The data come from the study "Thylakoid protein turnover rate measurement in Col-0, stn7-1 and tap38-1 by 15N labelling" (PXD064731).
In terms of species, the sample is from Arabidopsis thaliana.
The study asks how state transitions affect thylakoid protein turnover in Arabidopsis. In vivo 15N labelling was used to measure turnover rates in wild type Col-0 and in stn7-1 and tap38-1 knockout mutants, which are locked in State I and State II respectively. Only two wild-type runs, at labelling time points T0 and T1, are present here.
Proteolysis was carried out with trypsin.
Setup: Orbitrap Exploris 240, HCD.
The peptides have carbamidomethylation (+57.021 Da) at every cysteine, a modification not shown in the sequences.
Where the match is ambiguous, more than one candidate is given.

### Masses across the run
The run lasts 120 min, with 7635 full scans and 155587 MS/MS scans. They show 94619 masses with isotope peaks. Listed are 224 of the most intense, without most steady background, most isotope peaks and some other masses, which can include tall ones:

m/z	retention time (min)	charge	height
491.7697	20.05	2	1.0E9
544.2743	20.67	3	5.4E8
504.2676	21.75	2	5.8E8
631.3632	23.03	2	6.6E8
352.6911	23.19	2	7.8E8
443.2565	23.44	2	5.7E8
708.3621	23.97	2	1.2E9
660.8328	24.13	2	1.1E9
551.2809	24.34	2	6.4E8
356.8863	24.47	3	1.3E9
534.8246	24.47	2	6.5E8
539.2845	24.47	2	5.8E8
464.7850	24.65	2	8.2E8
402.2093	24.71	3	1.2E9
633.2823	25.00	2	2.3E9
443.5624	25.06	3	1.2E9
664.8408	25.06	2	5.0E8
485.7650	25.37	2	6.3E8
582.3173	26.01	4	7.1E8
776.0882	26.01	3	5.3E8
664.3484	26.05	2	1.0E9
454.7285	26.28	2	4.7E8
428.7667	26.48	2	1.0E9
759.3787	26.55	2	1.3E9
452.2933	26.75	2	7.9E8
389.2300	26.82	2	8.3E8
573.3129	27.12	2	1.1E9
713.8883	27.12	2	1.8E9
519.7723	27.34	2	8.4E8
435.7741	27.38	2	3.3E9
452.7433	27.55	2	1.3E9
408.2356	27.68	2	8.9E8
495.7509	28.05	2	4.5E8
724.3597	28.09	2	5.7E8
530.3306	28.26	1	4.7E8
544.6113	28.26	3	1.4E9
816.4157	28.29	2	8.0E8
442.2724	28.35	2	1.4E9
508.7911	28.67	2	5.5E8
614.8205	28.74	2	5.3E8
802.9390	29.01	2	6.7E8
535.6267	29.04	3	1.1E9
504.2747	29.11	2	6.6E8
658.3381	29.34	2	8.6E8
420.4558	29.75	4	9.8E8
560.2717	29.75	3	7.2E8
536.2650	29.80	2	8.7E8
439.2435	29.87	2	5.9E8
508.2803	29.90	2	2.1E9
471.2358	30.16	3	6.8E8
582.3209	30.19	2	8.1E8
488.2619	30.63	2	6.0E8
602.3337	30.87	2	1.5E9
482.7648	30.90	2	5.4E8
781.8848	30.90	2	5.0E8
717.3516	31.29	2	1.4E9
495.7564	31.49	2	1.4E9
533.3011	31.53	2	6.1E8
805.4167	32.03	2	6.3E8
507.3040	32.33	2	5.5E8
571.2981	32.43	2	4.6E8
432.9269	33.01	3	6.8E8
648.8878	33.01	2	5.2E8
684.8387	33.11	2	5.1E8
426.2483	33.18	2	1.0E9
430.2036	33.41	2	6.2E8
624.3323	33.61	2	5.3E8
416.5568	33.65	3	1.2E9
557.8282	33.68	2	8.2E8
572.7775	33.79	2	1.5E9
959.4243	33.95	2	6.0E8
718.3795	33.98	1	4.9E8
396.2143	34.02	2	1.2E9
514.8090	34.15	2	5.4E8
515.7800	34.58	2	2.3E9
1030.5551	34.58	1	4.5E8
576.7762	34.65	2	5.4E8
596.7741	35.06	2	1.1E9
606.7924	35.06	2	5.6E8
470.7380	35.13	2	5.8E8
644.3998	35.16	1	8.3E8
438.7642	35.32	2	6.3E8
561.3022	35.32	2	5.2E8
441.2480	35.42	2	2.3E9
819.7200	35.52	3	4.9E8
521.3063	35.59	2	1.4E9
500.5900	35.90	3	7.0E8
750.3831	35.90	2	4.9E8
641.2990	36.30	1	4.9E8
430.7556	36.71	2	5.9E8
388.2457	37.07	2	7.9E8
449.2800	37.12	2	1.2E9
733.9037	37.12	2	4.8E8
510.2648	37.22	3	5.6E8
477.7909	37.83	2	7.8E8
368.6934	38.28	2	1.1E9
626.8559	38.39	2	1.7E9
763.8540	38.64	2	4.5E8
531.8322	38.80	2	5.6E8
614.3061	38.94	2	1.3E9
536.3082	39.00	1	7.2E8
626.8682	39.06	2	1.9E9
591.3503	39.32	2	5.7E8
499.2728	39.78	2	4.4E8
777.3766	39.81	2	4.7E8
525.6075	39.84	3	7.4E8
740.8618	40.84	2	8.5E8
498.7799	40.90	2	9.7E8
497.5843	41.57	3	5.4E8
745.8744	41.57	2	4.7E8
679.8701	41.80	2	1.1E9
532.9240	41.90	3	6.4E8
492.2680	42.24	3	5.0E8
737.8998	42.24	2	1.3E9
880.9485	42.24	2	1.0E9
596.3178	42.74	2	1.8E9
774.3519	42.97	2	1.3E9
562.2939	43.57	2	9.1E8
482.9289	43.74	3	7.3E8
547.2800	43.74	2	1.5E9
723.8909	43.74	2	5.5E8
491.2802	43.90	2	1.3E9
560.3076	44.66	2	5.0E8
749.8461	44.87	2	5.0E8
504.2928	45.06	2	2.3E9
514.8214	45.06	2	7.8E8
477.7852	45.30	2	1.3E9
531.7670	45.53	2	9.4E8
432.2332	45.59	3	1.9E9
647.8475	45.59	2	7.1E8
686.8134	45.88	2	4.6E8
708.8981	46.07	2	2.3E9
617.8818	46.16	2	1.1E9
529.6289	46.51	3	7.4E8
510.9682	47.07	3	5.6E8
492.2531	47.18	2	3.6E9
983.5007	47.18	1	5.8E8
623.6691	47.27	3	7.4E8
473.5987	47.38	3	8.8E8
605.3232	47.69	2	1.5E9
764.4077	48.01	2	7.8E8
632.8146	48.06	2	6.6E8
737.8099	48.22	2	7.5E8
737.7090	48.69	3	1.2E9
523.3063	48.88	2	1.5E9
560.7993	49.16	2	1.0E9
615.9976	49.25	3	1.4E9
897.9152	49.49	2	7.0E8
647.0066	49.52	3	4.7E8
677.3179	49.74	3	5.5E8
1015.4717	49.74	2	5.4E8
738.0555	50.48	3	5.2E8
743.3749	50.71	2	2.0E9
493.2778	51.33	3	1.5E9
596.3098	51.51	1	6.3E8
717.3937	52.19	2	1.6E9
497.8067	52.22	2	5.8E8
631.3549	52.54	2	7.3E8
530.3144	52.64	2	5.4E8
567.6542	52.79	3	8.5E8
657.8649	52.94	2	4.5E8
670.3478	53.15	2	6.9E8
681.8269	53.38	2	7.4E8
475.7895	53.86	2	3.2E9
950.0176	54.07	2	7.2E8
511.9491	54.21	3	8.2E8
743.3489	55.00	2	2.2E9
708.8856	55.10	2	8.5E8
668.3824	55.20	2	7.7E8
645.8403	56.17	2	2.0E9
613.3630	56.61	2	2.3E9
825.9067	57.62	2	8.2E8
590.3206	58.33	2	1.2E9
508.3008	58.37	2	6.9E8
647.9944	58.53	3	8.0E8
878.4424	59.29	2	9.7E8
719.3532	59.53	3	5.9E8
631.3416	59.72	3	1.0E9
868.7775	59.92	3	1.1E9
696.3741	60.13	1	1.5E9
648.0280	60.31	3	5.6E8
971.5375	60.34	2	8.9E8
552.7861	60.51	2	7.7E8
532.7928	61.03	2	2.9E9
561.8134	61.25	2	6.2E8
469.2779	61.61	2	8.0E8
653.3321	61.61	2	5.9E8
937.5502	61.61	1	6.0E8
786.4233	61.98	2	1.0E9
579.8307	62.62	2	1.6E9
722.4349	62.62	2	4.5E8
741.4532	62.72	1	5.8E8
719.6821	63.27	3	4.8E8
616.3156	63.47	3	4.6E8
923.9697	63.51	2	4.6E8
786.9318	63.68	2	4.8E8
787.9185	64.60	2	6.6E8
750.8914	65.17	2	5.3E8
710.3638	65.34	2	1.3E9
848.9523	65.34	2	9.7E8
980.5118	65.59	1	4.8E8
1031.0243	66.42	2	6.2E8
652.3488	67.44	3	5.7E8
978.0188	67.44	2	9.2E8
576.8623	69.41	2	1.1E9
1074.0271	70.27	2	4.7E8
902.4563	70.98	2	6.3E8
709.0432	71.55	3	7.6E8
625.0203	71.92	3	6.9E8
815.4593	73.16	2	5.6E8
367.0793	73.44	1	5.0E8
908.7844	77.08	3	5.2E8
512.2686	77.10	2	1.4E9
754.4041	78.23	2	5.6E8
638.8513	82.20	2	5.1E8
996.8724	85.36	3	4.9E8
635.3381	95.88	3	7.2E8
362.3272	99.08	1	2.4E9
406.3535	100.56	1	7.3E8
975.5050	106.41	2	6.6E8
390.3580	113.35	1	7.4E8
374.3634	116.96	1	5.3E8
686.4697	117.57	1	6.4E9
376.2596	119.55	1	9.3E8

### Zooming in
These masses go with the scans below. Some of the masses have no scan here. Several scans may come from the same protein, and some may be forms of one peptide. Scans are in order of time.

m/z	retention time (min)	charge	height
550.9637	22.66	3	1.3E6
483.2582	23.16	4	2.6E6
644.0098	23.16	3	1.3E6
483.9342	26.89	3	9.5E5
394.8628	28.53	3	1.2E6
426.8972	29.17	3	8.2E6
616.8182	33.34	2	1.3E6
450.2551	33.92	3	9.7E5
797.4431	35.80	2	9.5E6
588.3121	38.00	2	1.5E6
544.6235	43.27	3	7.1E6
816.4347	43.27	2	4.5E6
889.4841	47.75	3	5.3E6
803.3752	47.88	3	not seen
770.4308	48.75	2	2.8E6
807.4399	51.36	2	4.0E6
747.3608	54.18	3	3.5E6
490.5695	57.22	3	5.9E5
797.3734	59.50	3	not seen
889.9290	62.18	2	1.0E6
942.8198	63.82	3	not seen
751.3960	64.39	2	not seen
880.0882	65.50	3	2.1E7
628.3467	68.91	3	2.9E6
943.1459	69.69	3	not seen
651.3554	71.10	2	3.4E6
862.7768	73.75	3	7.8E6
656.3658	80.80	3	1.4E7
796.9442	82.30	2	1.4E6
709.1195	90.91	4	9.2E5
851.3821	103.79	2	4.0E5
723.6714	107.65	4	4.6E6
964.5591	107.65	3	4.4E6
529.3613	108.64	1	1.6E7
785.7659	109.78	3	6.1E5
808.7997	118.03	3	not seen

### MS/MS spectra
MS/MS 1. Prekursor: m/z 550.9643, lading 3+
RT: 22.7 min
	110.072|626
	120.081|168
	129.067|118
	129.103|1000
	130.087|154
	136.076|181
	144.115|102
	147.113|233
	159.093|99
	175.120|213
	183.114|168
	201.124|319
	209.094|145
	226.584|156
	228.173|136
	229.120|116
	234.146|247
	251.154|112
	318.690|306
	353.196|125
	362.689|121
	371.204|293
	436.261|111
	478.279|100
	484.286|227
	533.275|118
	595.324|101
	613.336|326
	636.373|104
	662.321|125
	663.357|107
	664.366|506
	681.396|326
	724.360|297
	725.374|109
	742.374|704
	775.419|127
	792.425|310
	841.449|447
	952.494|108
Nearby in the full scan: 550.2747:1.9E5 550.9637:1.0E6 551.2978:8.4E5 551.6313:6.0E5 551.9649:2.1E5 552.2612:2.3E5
First choice: EPVKDIQVEELHSK, 0.99
Identified fragments: 110.072 -> H immonium, 129.103 -> y1-18, 130.087 -> y1-17, 147.113 -> y1, 201.124 -> internal-DI-28, 209.094 -> b2-18, 228.173 -> internal-VK, 229.120 -> internal-DI, 234.146 -> y2, 353.196 -> y3-18, 362.689 -> y6-18^2, 371.204 -> y3, 436.261 -> b4-18, 484.286 -> y4, 533.275 -> y9-17^2, 595.324 -> y5-18, 613.336 -> y5, 663.357 -> y11^2, 664.366 -> b6-18, 681.396 -> internal-PVKDIQ, 724.360 -> y6-18, 742.374 -> y6, 792.425 -> b7-18, 841.449 -> y7

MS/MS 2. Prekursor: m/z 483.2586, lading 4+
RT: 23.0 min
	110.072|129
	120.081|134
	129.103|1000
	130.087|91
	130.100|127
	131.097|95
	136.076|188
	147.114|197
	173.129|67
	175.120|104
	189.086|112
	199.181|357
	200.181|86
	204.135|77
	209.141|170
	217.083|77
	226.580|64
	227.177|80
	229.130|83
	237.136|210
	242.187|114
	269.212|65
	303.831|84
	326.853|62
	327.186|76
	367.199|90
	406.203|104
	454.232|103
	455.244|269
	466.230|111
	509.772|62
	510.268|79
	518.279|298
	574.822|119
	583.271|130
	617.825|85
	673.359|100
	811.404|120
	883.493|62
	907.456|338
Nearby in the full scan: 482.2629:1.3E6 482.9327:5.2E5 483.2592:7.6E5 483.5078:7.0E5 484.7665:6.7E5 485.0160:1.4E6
First choice: HVPQHRPGPLPEQFYK, 0.90
Identified fragments: 110.072 -> H immonium, 120.081 -> F immonium, 129.103 -> y1-18, 130.087 -> y1-17, 136.076 -> Y immonium, 147.114 -> y1, 209.141 -> a2, 229.130 -> y3^2, 237.136 -> b2, 303.831 -> b8^3, 406.203 -> y6^2, 454.232 -> y7-17^2, 455.244 -> b8^2, 673.359 -> b12^2, 811.404 -> y6, 907.456 -> y7-17

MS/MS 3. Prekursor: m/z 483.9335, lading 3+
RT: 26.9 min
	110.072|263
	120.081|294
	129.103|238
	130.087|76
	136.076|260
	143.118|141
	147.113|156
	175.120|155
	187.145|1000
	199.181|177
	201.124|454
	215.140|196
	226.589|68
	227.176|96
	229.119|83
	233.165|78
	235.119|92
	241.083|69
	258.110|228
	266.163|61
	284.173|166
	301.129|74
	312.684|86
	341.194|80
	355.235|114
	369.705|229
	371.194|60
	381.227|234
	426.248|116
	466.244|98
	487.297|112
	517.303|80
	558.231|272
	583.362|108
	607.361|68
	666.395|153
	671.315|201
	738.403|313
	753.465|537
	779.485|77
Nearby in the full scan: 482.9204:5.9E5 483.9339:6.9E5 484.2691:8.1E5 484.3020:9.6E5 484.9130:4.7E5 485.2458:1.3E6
First choice: HYQEIIATLPHK, 0.99
Identified fragments: 110.072 -> H immonium, 129.103 -> y1-18, 130.087 -> y1-17, 136.076 -> Y immonium, 147.113 -> y1, 266.163 -> y2-18, 284.173 -> y2, 301.129 -> b2, 371.194 -> internal-QEI, 381.227 -> y3, 558.231 -> b4, 666.395 -> y6, 671.315 -> b5, 779.485 -> y7

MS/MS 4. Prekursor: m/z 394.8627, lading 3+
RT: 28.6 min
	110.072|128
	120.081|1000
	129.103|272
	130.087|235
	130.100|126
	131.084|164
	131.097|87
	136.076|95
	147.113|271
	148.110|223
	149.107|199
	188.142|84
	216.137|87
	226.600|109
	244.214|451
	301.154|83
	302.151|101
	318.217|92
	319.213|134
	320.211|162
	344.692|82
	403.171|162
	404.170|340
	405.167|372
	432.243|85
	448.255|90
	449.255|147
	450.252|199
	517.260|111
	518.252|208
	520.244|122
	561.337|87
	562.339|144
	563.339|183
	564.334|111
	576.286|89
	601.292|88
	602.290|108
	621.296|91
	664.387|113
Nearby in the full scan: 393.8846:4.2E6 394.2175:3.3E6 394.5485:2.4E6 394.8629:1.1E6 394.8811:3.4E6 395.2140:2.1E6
First choice: HFNAGFNFTK, 0.60
Identified fragments: 110.072 -> H immonium, 120.081 -> F immonium, 129.103 -> y1-18, 130.087 -> y1-17, 147.113 -> y1

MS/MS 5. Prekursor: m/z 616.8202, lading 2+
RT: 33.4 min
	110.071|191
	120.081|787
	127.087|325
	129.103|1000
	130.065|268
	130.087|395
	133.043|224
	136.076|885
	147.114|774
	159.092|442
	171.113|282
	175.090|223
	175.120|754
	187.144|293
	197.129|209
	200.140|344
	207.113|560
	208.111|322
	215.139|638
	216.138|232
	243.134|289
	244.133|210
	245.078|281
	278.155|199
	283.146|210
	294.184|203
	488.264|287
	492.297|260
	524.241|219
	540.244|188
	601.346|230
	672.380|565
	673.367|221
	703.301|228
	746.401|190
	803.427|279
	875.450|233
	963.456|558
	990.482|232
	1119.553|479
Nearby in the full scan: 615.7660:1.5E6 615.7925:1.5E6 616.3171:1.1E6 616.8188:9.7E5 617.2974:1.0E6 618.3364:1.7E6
First choice: AMDELAIAGNAR picked at isotope +1, 0.55; LDLPNGQNSFK, 0.15
Identified fragments (best match): 175.090 -> a2, 175.120 -> y1, 488.264 -> y5, 601.346 -> y6, 672.380 -> y7

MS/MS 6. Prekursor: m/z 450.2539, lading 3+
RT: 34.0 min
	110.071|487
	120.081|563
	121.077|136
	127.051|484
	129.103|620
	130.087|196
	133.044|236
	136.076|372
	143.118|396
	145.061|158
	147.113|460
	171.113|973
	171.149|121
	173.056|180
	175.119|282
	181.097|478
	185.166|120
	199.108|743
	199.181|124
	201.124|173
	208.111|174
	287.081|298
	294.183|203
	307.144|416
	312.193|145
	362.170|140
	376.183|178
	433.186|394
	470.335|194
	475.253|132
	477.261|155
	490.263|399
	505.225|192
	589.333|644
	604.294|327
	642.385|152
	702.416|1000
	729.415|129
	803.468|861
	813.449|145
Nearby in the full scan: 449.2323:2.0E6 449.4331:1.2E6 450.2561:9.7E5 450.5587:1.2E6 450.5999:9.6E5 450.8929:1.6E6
First choice: SKFDVSTNPLLK, 0.60; VAVVDSIKQDFK, 0.10
Identified fragments (best match): 120.081 -> F immonium, 129.103 -> y1-18, 130.087 -> y1-17, 147.113 -> y1, 199.108 -> b2-17, 470.335 -> y4

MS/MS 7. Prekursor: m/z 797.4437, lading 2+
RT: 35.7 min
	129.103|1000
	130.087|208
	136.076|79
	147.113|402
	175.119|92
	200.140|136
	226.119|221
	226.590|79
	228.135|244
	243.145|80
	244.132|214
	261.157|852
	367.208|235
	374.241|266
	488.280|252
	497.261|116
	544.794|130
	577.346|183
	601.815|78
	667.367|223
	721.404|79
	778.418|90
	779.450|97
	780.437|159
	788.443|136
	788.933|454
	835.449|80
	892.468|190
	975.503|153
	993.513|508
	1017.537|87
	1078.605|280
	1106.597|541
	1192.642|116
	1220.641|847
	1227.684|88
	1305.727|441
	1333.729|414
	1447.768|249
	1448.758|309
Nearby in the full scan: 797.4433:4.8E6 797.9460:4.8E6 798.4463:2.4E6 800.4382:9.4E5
First choice: unassigned

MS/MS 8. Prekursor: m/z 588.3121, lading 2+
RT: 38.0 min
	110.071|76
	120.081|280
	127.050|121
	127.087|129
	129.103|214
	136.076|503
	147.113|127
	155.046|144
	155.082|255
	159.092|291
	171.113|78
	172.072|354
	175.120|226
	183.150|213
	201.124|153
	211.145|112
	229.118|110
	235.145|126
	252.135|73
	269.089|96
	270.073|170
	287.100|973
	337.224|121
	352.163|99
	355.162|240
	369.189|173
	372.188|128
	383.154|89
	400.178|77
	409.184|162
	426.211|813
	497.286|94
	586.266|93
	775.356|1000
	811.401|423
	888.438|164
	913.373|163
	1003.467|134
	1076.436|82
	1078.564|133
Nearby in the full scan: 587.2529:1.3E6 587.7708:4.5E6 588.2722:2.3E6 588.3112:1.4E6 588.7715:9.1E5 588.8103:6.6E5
First choice: PGPLPEQFYK, 0.80
Identified fragments: 120.081 -> F immonium, 127.087 -> a2, 129.103 -> y1-18, 136.076 -> Y immonium, 147.113 -> y1, 155.082 -> b2, 252.135 -> b3, 355.162 -> internal-PEQ, 811.401 -> y6, 1078.564 -> y9

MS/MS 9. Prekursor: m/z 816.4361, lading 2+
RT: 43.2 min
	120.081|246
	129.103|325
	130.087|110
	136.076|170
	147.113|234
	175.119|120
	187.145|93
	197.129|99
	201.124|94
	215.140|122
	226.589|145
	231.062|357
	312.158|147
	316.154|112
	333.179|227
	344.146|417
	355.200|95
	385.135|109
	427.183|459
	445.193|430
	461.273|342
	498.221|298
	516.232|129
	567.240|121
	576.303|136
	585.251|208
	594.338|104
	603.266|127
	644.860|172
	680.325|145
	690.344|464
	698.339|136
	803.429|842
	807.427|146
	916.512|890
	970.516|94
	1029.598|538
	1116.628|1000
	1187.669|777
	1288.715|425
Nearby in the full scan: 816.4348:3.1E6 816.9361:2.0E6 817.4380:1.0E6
First choice: DDLTASLILNDKGEK, 0.99
Identified fragments: 129.103 -> y1-18, 130.087 -> y1-17, 147.113 -> y1, 187.145 -> internal-LT-28, 197.129 -> internal-LT-18, 201.124 -> internal-SL, 215.140 -> internal-LT, 231.062 -> b2, 316.154 -> a3, 333.179 -> y3, 344.146 -> b3, 427.183 -> b4-18, 445.193 -> b4, 461.273 -> y4, 498.221 -> b5-18, 516.232 -> b5, 576.303 -> y5, 585.251 -> b6-18, 594.338 -> y11^2, 603.266 -> b6, 644.860 -> y12^2, 690.344 -> y6, 698.339 -> b7-18, 803.429 -> y7, 807.427 -> prec-18^2, 916.512 -> y8, 1029.598 -> y9, 1116.628 -> y10, 1187.669 -> y11, 1288.715 -> y12

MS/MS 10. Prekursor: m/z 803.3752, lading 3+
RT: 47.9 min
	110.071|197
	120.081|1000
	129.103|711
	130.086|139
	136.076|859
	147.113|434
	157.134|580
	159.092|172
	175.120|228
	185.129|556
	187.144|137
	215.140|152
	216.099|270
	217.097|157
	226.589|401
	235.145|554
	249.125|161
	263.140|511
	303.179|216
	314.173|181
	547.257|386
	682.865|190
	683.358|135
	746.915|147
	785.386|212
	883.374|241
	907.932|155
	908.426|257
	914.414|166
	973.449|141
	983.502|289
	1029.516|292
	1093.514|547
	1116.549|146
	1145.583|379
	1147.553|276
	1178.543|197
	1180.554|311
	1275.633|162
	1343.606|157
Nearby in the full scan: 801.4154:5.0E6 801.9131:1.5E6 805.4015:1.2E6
First choice: LAEFMGYGFTKEEEEGNVVEK picked at isotope +2, 0.70; LAEFMGYGFTKEEEEGN[+0.9840]VVEK picked at isotope +1, 0.15
Identified fragments (best match): 120.081 -> F immonium, 129.103 -> y1-18, 130.086 -> y1-17, 136.076 -> Y immonium, 147.113 -> y1, 157.134 -> a2, 185.129 -> b2, 314.173 -> b3, 907.932 -> y16^2, 908.426 -> y16^2 M+1, 973.449 -> y17^2

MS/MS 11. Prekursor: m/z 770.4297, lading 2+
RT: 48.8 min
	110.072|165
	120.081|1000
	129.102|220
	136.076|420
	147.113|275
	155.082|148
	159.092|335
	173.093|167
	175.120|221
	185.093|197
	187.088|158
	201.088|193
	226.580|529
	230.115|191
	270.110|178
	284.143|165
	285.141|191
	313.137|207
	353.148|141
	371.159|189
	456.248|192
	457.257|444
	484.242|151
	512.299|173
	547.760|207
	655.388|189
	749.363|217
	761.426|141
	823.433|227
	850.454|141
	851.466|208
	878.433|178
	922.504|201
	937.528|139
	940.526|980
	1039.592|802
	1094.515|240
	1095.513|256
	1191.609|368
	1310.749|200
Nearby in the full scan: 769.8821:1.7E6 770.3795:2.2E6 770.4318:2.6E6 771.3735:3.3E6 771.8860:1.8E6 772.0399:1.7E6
First choice: QTTGIVGLDVVPNAR, 0.90
Identified fragments: 175.120 -> y1, 230.115 -> b2, 371.159 -> b4-17, 457.257 -> y4, 484.242 -> b5-17, 655.388 -> y6, 761.426 -> prec-18^2, 922.504 -> y9-18, 940.526 -> y9, 1039.592 -> y10, 1310.749 -> y13

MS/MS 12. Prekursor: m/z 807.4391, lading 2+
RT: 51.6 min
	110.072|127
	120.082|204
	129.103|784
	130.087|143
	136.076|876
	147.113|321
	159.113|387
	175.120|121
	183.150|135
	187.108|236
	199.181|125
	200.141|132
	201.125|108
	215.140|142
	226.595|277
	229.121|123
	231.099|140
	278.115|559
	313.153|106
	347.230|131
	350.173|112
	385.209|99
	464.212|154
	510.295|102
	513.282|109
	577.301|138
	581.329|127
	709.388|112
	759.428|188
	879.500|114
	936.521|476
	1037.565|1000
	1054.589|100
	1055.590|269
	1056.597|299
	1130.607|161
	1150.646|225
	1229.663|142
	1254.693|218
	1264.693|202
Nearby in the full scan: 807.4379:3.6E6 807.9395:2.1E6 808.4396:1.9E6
First choice: SVYNITGGIQAYSLK, 0.99
Identified fragments: 129.103 -> y1-18, 130.087 -> y1-17, 136.076 -> Y immonium, 147.113 -> y1, 159.113 -> a2, 187.108 -> b2, 201.125 -> internal-SL, 215.140 -> internal-IT, 278.115 -> internal-YN, 347.230 -> y3, 350.173 -> b3, 464.212 -> b4, 510.295 -> y4, 577.301 -> b5, 581.329 -> y5, 709.388 -> y6, 879.500 -> y8, 936.521 -> y9, 1037.565 -> y10, 1150.646 -> y11, 1264.693 -> y12

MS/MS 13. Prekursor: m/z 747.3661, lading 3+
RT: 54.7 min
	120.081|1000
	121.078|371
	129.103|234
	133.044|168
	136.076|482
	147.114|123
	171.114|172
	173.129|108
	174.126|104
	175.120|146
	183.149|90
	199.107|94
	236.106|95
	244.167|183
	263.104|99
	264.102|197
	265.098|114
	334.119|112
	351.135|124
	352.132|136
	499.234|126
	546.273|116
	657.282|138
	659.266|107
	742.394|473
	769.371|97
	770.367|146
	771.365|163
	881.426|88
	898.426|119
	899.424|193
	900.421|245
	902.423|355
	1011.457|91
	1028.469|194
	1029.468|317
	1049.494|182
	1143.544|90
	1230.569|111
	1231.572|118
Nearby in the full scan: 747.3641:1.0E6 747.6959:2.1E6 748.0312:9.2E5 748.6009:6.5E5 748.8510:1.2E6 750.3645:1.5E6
First choice: TPFDKLPDNYFCPVCAAPK, 0.90
Identified fragments: 120.081 -> F immonium, 129.103 -> y1-18, 133.044 -> C(cam) immonium, 136.076 -> Y immonium, 147.114 -> y1, 171.114 -> a2, 199.107 -> b2, 244.167 -> y2, 263.104 -> internal-FD, 499.234 -> internal-PVCAA, 546.273 -> y5, 742.394 -> y7, 881.426 -> y15-18^2, 902.423 -> y8, 1049.494 -> y9

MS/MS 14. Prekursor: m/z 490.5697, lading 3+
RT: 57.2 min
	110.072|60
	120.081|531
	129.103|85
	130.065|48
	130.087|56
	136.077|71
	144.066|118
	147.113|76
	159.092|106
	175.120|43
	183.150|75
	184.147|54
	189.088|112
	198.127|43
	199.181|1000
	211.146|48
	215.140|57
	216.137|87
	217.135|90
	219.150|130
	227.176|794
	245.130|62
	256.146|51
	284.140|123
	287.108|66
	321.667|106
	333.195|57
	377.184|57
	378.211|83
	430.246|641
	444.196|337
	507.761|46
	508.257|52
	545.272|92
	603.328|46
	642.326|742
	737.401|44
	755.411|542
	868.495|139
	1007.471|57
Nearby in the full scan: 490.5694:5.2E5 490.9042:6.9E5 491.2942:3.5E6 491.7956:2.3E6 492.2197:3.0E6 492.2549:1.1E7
First choice: DTFVSMWTFAHK, 0.90
Identified fragments: 110.072 -> H immonium, 120.081 -> F immonium, 129.103 -> y1-18, 130.087 -> y1-17, 147.113 -> y1, 159.092 -> W immonium, 189.088 -> a2, 545.272 -> y9-17^2, 603.328 -> y5, 1007.471 -> y8
Probable co-eluting peptide: LLLPDPWK (2+, m/z 491.29): 227.176 -> b2, 333.195 -> y2, 430.246 -> y3, 642.326 -> y5, 755.411 -> y6, 868.495 -> y7

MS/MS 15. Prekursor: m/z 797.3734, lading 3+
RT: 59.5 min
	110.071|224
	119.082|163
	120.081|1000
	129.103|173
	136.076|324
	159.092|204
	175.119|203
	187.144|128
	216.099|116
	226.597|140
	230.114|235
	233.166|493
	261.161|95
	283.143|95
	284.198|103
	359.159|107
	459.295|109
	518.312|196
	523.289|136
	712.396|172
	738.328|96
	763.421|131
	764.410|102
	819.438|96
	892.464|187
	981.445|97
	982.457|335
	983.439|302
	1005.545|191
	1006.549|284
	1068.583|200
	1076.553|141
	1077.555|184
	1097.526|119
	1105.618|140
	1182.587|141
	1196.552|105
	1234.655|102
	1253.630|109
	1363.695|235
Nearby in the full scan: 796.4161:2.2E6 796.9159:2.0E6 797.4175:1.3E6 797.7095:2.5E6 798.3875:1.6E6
First choice: FLDGEEMSDLAAEYSICPSKK, 0.90
Identified fragments: 120.081 -> F immonium, 129.103 -> y1-18, 136.076 -> Y immonium, 233.166 -> a2, 261.161 -> b2, 459.295 -> y4, 819.438 -> y7, 1182.587 -> y10, 1253.630 -> y11

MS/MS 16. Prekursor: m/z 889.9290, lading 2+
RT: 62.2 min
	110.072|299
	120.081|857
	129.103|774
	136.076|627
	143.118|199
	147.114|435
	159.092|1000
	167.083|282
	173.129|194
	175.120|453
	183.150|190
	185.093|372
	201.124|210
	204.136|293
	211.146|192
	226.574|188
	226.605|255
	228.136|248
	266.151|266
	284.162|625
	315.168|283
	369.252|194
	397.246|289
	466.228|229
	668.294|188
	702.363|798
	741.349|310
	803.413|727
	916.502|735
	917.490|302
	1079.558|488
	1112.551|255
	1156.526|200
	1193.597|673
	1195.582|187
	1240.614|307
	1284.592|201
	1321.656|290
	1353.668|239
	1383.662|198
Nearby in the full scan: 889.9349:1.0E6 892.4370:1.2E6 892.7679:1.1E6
First choice: VGDWQNYLTPEMVAR, 0.99
Identified fragments: 129.103 -> a2, 136.076 -> Y immonium, 159.092 -> W immonium, 175.120 -> y1, 702.363 -> y6, 803.413 -> y7, 916.502 -> y8, 1079.558 -> y9, 1193.597 -> y10, 1321.656 -> y11

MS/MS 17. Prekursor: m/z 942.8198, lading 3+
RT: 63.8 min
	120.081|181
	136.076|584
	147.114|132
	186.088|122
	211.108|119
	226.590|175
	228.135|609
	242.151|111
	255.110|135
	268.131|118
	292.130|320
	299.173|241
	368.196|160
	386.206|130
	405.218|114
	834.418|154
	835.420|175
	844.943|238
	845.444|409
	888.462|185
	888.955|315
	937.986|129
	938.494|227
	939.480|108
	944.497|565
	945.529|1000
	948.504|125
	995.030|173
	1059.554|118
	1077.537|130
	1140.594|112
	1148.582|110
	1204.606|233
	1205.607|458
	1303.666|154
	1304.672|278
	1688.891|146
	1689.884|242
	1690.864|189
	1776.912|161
First choice: LNASYYQIVSPSTVVGAEISHNFTTK, 0.90
Identified fragments: 120.081 -> F immonium, 136.076 -> Y immonium, 147.114 -> y1, 211.108 -> b2-17, 228.135 -> b2, 299.173 -> b3, 368.196 -> b4-18, 386.206 -> b4, 405.218 -> internal-YQI, 834.418 -> y7, 1204.606 -> y11, 1303.666 -> y12

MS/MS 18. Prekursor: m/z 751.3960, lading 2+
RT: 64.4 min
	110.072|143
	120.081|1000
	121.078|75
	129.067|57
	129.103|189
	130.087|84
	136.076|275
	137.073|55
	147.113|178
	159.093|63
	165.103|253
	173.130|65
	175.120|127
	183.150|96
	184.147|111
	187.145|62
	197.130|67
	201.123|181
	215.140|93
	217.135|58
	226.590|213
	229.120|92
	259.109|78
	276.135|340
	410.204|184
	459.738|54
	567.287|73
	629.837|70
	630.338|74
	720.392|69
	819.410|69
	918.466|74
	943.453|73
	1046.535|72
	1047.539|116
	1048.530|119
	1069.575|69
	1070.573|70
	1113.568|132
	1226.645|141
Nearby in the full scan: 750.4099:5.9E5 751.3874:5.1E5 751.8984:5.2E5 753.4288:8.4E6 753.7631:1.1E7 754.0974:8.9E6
First choice: FQIGINVYAFSDK, 0.90
Identified fragments: 120.081 -> F immonium, 129.103 -> y1-18, 130.087 -> y1-17, 136.076 -> Y immonium, 147.113 -> y1, 259.109 -> b2-17, 276.135 -> b2, 567.287 -> y5, 918.466 -> b8-17, 943.453 -> y8, 1113.568 -> y10, 1226.645 -> y11

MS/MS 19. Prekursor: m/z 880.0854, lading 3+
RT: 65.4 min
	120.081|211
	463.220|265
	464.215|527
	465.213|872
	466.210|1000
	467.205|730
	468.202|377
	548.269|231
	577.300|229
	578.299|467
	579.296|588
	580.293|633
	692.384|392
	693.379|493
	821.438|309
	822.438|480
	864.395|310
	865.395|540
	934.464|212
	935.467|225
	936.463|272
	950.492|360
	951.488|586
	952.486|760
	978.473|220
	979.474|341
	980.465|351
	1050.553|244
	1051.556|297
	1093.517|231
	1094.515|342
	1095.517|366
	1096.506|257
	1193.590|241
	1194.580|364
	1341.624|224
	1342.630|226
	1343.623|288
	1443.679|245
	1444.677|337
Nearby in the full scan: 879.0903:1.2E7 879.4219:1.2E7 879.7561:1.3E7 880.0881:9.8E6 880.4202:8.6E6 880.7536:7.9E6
First choice: VAGATYKTMEFSGTTIESLSMEER, 0.60
Identified fragments: 120.081 -> F immonium, 1093.517 -> y9, 1094.515 -> b21-18^2, 1194.580 -> y10, 1343.623 -> b13, 1444.677 -> b14

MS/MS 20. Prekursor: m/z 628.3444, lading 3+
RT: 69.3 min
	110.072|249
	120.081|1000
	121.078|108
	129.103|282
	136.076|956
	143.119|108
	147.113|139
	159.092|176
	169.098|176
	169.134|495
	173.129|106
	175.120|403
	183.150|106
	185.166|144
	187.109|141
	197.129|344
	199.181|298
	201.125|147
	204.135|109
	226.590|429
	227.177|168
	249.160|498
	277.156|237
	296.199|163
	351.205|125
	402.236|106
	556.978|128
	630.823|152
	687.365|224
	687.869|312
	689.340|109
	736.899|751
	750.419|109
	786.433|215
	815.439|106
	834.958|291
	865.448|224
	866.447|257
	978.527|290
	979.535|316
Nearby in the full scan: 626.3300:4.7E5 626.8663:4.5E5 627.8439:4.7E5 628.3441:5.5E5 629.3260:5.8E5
First choice: VDPVVIMLVIDRENDR, 0.90
Identified fragments: 175.120 -> y1, 187.109 -> a2, 296.199 -> internal-PVV, 556.978 -> y14^3, 630.823 -> y10^2, 687.365 -> y11^2, 687.869 -> y11^2 M+1, 689.340 -> y5, 736.899 -> y12^2, 786.433 -> y13^2, 834.958 -> y14^2

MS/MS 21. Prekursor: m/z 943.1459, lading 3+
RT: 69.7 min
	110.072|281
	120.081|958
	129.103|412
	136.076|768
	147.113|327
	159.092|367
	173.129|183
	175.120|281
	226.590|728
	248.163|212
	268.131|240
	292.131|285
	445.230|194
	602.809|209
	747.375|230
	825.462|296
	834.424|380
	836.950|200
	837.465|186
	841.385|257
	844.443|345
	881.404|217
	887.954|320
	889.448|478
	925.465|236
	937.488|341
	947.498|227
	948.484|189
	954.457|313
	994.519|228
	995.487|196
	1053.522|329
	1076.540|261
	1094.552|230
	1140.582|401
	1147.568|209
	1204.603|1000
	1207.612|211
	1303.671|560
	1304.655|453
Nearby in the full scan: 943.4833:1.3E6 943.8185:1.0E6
Relative to scan 17, the neutral mass is about 0.98 Da heavier. Shared peaks include that scan's y1, y7, y11 and y12.
First choice: LN[+0.9840]ASYYQIVSPSTVVGAEISHNFTTK, 0.80; LNASYYQ[+0.9840]IVSPSTVVGAEISHNFTTK, 0.15
Identified fragments (best match): 110.072 -> H immonium, 120.081 -> F immonium, 129.103 -> y1-18, 136.076 -> Y immonium, 147.113 -> y1, 248.163 -> y2, 292.131 -> internal-YQ, 602.809 -> y11^2, 747.375 -> y6, 834.424 -> y7, 841.385 -> b7, 844.443 -> y16^2, 887.954 -> y17^2, 937.488 -> y18^2, 947.498 -> y8, 954.457 -> b8, 1053.522 -> b9, 1076.540 -> y9, 1147.568 -> y10, 1204.603 -> y11, 1303.671 -> y12

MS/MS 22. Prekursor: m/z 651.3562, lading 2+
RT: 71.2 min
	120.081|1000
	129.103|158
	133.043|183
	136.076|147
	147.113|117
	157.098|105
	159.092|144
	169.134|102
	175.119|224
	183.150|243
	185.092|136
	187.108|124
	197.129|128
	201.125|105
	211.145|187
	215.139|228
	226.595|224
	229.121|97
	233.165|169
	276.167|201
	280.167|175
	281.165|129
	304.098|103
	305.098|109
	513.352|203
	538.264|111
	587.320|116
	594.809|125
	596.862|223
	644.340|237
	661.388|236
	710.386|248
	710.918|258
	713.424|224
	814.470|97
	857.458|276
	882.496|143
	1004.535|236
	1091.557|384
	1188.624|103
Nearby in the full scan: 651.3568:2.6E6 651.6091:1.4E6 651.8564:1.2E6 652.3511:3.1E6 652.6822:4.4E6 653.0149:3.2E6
First choice: LPSFFSTSLFR, 0.99
Identified fragments: 120.081 -> F immonium, 157.098 -> internal-PS-28, 175.119 -> y1, 183.150 -> a2, 185.092 -> internal-PS, 201.125 -> internal-SL, 211.145 -> b2, 280.167 -> b3-18, 594.809 -> y10^2, 710.386 -> y6, 857.458 -> y7, 1004.535 -> y8, 1091.557 -> y9

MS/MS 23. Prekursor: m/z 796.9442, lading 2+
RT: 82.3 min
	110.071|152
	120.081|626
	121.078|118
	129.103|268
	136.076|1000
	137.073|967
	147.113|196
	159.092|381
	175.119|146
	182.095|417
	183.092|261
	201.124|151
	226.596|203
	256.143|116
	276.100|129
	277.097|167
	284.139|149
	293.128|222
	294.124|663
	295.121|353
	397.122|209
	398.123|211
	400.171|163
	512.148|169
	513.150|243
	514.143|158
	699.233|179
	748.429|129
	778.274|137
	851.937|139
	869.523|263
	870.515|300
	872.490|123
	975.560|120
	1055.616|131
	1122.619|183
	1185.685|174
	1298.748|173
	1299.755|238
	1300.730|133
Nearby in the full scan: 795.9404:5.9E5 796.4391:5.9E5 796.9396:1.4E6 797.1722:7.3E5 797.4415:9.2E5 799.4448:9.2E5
First choice: LSGNVFNILFNLNK, 0.90
Identified fragments: 120.081 -> F immonium, 129.103 -> y1-18, 147.113 -> y1, 201.124 -> b2, 748.429 -> y6, 975.560 -> y8, 1122.619 -> y9

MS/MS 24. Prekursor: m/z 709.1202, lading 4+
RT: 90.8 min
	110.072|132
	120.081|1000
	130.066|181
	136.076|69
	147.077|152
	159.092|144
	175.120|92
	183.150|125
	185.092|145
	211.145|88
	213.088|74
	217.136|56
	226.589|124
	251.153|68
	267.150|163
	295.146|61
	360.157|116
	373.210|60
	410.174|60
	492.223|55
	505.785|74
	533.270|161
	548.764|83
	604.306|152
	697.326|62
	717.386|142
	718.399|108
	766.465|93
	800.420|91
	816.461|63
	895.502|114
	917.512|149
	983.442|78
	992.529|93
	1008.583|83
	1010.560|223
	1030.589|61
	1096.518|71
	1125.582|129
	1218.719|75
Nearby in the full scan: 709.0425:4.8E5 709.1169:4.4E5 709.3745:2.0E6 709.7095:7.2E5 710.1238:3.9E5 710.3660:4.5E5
First choice: DPFVEYGGHWWLQPLLEGLLHAQK, 0.90
Identified fragments: 110.072 -> H immonium, 120.081 -> F immonium, 136.076 -> Y immonium, 159.092 -> W immonium, 183.150 -> internal-PL-28, 185.092 -> a2, 211.145 -> internal-PL, 213.088 -> b2, 360.157 -> b3, 766.465 -> y7, 895.502 -> y8, 1008.583 -> y9, 1218.719 -> y11
Probable co-eluting peptide: HLSDPFGNNLLTVIAGTAER (3+, m/z 709.04): 175.120 -> y1, 251.153 -> b2, 533.270 -> y5, 604.306 -> y6, 717.386 -> y7, 816.461 -> y8, 917.512 -> y9, 1030.589 -> y10

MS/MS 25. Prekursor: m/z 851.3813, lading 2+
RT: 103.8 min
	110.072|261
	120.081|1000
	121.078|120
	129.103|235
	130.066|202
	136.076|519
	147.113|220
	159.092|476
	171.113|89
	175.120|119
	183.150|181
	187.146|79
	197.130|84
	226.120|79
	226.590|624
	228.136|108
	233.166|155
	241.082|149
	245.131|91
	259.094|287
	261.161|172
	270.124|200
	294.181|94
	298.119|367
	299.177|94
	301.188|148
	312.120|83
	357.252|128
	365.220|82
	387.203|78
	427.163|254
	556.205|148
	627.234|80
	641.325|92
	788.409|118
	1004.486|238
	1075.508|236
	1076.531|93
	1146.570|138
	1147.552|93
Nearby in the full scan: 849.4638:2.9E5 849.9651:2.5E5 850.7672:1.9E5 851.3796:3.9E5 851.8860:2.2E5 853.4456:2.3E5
First choice: [-17.0265]-QWEEAATDFFEAFK, 0.99
Identified fragments: 120.081 -> F immonium, 129.103 -> y1-18, 147.113 -> y1, 159.092 -> W immonium, 241.082 -> internal-EE-18, 259.094 -> internal-EE, 270.124 -> a2, 294.181 -> y2, 298.119 -> b2, 365.220 -> y3, 427.163 -> b3, 556.205 -> b4, 627.234 -> b5, 641.325 -> y5, 788.409 -> y6, 1004.486 -> y8, 1075.508 -> y9

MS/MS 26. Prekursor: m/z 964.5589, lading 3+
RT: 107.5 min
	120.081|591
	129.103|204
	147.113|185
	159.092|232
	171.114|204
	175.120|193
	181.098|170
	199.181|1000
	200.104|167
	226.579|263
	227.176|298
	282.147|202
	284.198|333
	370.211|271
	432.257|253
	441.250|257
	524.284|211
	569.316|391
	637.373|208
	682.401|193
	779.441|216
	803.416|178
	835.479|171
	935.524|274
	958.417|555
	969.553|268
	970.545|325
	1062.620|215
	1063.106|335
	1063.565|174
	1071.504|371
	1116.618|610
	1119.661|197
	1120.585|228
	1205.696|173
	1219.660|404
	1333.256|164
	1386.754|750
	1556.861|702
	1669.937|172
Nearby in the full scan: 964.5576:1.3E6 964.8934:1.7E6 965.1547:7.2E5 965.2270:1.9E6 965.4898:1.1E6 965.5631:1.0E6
First choice: LIGAGAATIALAGAAIGIGNVFSSLIHSVAR, 0.90
Identified fragments: 120.081 -> F immonium, 171.114 -> internal-IG, 175.120 -> y1, 199.181 -> a2, 200.104 -> internal-AGA, 227.176 -> b2, 284.198 -> b3, 432.257 -> y4, 569.316 -> y5, 637.373 -> b8-18, 682.401 -> y6, 835.479 -> y16^2, 969.553 -> y9, 970.545 -> y20^2, 1116.618 -> y10, 1333.256 -> y29^2, 1386.754 -> y13, 1556.861 -> y15, 1669.937 -> y16

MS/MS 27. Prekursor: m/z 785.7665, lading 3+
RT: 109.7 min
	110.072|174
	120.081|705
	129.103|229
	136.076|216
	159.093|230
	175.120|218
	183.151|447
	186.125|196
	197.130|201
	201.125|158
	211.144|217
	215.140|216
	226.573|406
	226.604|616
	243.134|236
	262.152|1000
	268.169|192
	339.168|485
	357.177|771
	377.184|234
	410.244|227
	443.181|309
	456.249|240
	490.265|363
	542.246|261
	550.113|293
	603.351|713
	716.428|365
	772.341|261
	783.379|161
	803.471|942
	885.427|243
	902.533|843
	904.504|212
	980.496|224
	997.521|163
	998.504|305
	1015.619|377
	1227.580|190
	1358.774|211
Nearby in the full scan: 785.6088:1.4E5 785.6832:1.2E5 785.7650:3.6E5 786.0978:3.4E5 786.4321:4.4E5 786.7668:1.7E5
First choice: ELNVPETDVTELLVSLILDSR, 0.99
Identified fragments: 175.120 -> y1, 197.130 -> internal-VP, 201.125 -> internal-VT, 215.140 -> a2, 243.134 -> b2, 262.152 -> y2, 339.168 -> b3-18, 357.177 -> b3, 377.184 -> y3, 443.181 -> internal-PETD, 456.249 -> b4, 490.265 -> y4, 542.246 -> internal-PETDV, 603.351 -> y5, 716.428 -> y6, 783.379 -> b7, 803.471 -> y7, 902.533 -> y8, 1015.619 -> y9, 1227.580 -> b11, 1358.774 -> y12

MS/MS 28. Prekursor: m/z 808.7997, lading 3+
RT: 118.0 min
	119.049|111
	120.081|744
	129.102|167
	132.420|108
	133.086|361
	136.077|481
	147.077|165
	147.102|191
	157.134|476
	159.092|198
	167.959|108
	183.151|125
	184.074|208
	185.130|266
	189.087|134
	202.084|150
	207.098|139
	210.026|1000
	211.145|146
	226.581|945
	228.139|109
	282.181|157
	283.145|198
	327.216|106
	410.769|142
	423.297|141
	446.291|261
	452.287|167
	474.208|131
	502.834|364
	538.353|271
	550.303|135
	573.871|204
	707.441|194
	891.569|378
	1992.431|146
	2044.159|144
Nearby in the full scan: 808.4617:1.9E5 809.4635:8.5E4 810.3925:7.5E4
First choice: ALPIGIAVGVLALAALYFYVNSTS picked at isotope +1, 0.55
Identified fragments: 120.081 -> F immonium, 136.077 -> Y immonium, 157.134 -> a2, 185.130 -> b2, 189.087 -> y2-18, 207.098 -> y2, 282.181 -> b3, 452.287 -> b5, 891.569 -> b10

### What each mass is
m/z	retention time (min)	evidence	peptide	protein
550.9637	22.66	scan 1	EPVKDIQVEELHSK	At5g19370
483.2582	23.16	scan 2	HVPQHRPGPLPEQFYK	At5g52840
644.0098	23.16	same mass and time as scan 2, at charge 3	HVPQHRPGPLPEQFYK	At5g52840
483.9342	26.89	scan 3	HYQEIIATLPHK	SOT17
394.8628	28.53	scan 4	HFNAGFNFTK (uncertain)	VDAC3, if the peptide is right
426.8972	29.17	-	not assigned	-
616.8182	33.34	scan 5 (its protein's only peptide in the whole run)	AMDELAIAGNAR picked at isotope +1 (uncertain)	NUDT19, if the peptide is right (rests on one peptide)
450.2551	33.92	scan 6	SKFDVSTNPLLK (uncertain)	SOT17, if the peptide is right
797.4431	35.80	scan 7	not assigned	-
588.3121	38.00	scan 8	PGPLPEQFYK (uncertain)	At5g52840, if the peptide is right
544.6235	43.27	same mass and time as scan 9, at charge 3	DDLTASLILNDKGEK	VDAC3
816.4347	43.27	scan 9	DDLTASLILNDKGEK	VDAC3
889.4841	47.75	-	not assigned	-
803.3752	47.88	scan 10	LAEFMGYGFTKEEEEGNVVEK picked at isotope +2 (uncertain)	SOT17
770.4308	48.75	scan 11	QTTGIVGLDVVPNAR	At5g52840
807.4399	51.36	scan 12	SVYNITGGIQAYSLK	At5g19370
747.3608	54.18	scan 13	TPFDKLPDNYFCPVCAAPK	Rubredoxin-like domain-containing protein (A0A178UGM8)
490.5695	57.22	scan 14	DTFVSMWTFAHK	SOT17
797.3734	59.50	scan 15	FLDGEEMSDLAAEYSICPSKK	At5g19370
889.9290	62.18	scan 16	VGDWQNYLTPEMVAR	SOT17
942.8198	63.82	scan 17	LNASYYQIVSPSTVVGAEISHNFTTK	VDAC3
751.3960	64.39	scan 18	FQIGINVYAFSDK	SEC24A
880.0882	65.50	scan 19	VAGATYKTMEFSGTTIESLSMEER (uncertain)	IIL1, if the peptide is right
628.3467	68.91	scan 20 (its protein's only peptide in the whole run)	VDPVVIMLVIDRENDR	NUDT19 (rests on one peptide)
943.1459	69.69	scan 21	LN[+0.9840]ASYYQIVSPSTVVGAEISHNFTTK (site uncertain)	VDAC3
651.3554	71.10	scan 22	LPSFFSTSLFR	B''BETA (or a close relative)
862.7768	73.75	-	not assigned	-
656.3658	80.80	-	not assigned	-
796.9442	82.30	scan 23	LSGNVFNILFNLNK	B''BETA (or a close relative)
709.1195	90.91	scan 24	DPFVEYGGHWWLQPLLEGLLHAQK	SOT17
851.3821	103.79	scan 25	[-17.0265]-QWEEAATDFFEAFK	CSN2
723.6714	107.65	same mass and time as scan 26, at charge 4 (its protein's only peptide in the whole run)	LIGAGAATIALAGAAIGIGNVFSSLIHSVAR	ATP9 (rests on one peptide)
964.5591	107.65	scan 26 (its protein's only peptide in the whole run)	LIGAGAATIALAGAAIGIGNVFSSLIHSVAR	ATP9 (rests on one peptide)
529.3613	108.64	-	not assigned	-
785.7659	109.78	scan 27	ELNVPETDVTELLVSLILDSR	CSN2
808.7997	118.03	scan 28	ALPIGIAVGVLALAALYFYVNSTS picked at isotope +1 (uncertain)	Rubredoxin-like domain-containing protein (A0A178UGM8), if the peptide is right

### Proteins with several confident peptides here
- Scans 1, 12 and 15: 3 peptides of Rhodanese-like/PpiC domain-containing protein 12, chloroplastic (At5g19370, Q93WI0). These scans cover residues 118-138, 186-199 and 277-291 of its 299 residues.
- Scans 2 and 11: 2 peptides of Probable NADH dehydrogenase [ubiquinone] 1 alpha subcomplex subunit 5, mitochondrial (At5g52840, Q9FLX7). These scans cover residues 16-30 and 129-144 of its 169 residues. Scan 8 may belong here too.
- Scans 3, 10, 14, 16 and 24: 5 peptides of Cytosolic sulfotransferase 17 (SOT17, Q9FZ80). These scans cover residues 32-43, 50-73, 177-188, 253-273 and 313-327 of its 346 residues. Scan 6 may belong here too.
- Scans 9, 17 and 21: 2 peptides of Mitochondrial outer membrane protein porin 3 (VDAC3, Q9SMX3). These scans cover residues 167-207 of its 274 residues. Scan 4 may belong here too.
- Scans 22 and 23: 2 peptides of Serine/threonine protein phosphatase 2A regulatory subunit B''beta (B''BETA, Q5QIT3). These scans cover residues 174-184 and 462-475 of its 536 residues. Each could also come from a close relative.
- Scans 25 and 27: 2 peptides of COP9 signalosome complex subunit 2 (CSN2, Q8W207). These scans cover residues 246-259 and 373-393 of its 439 residues.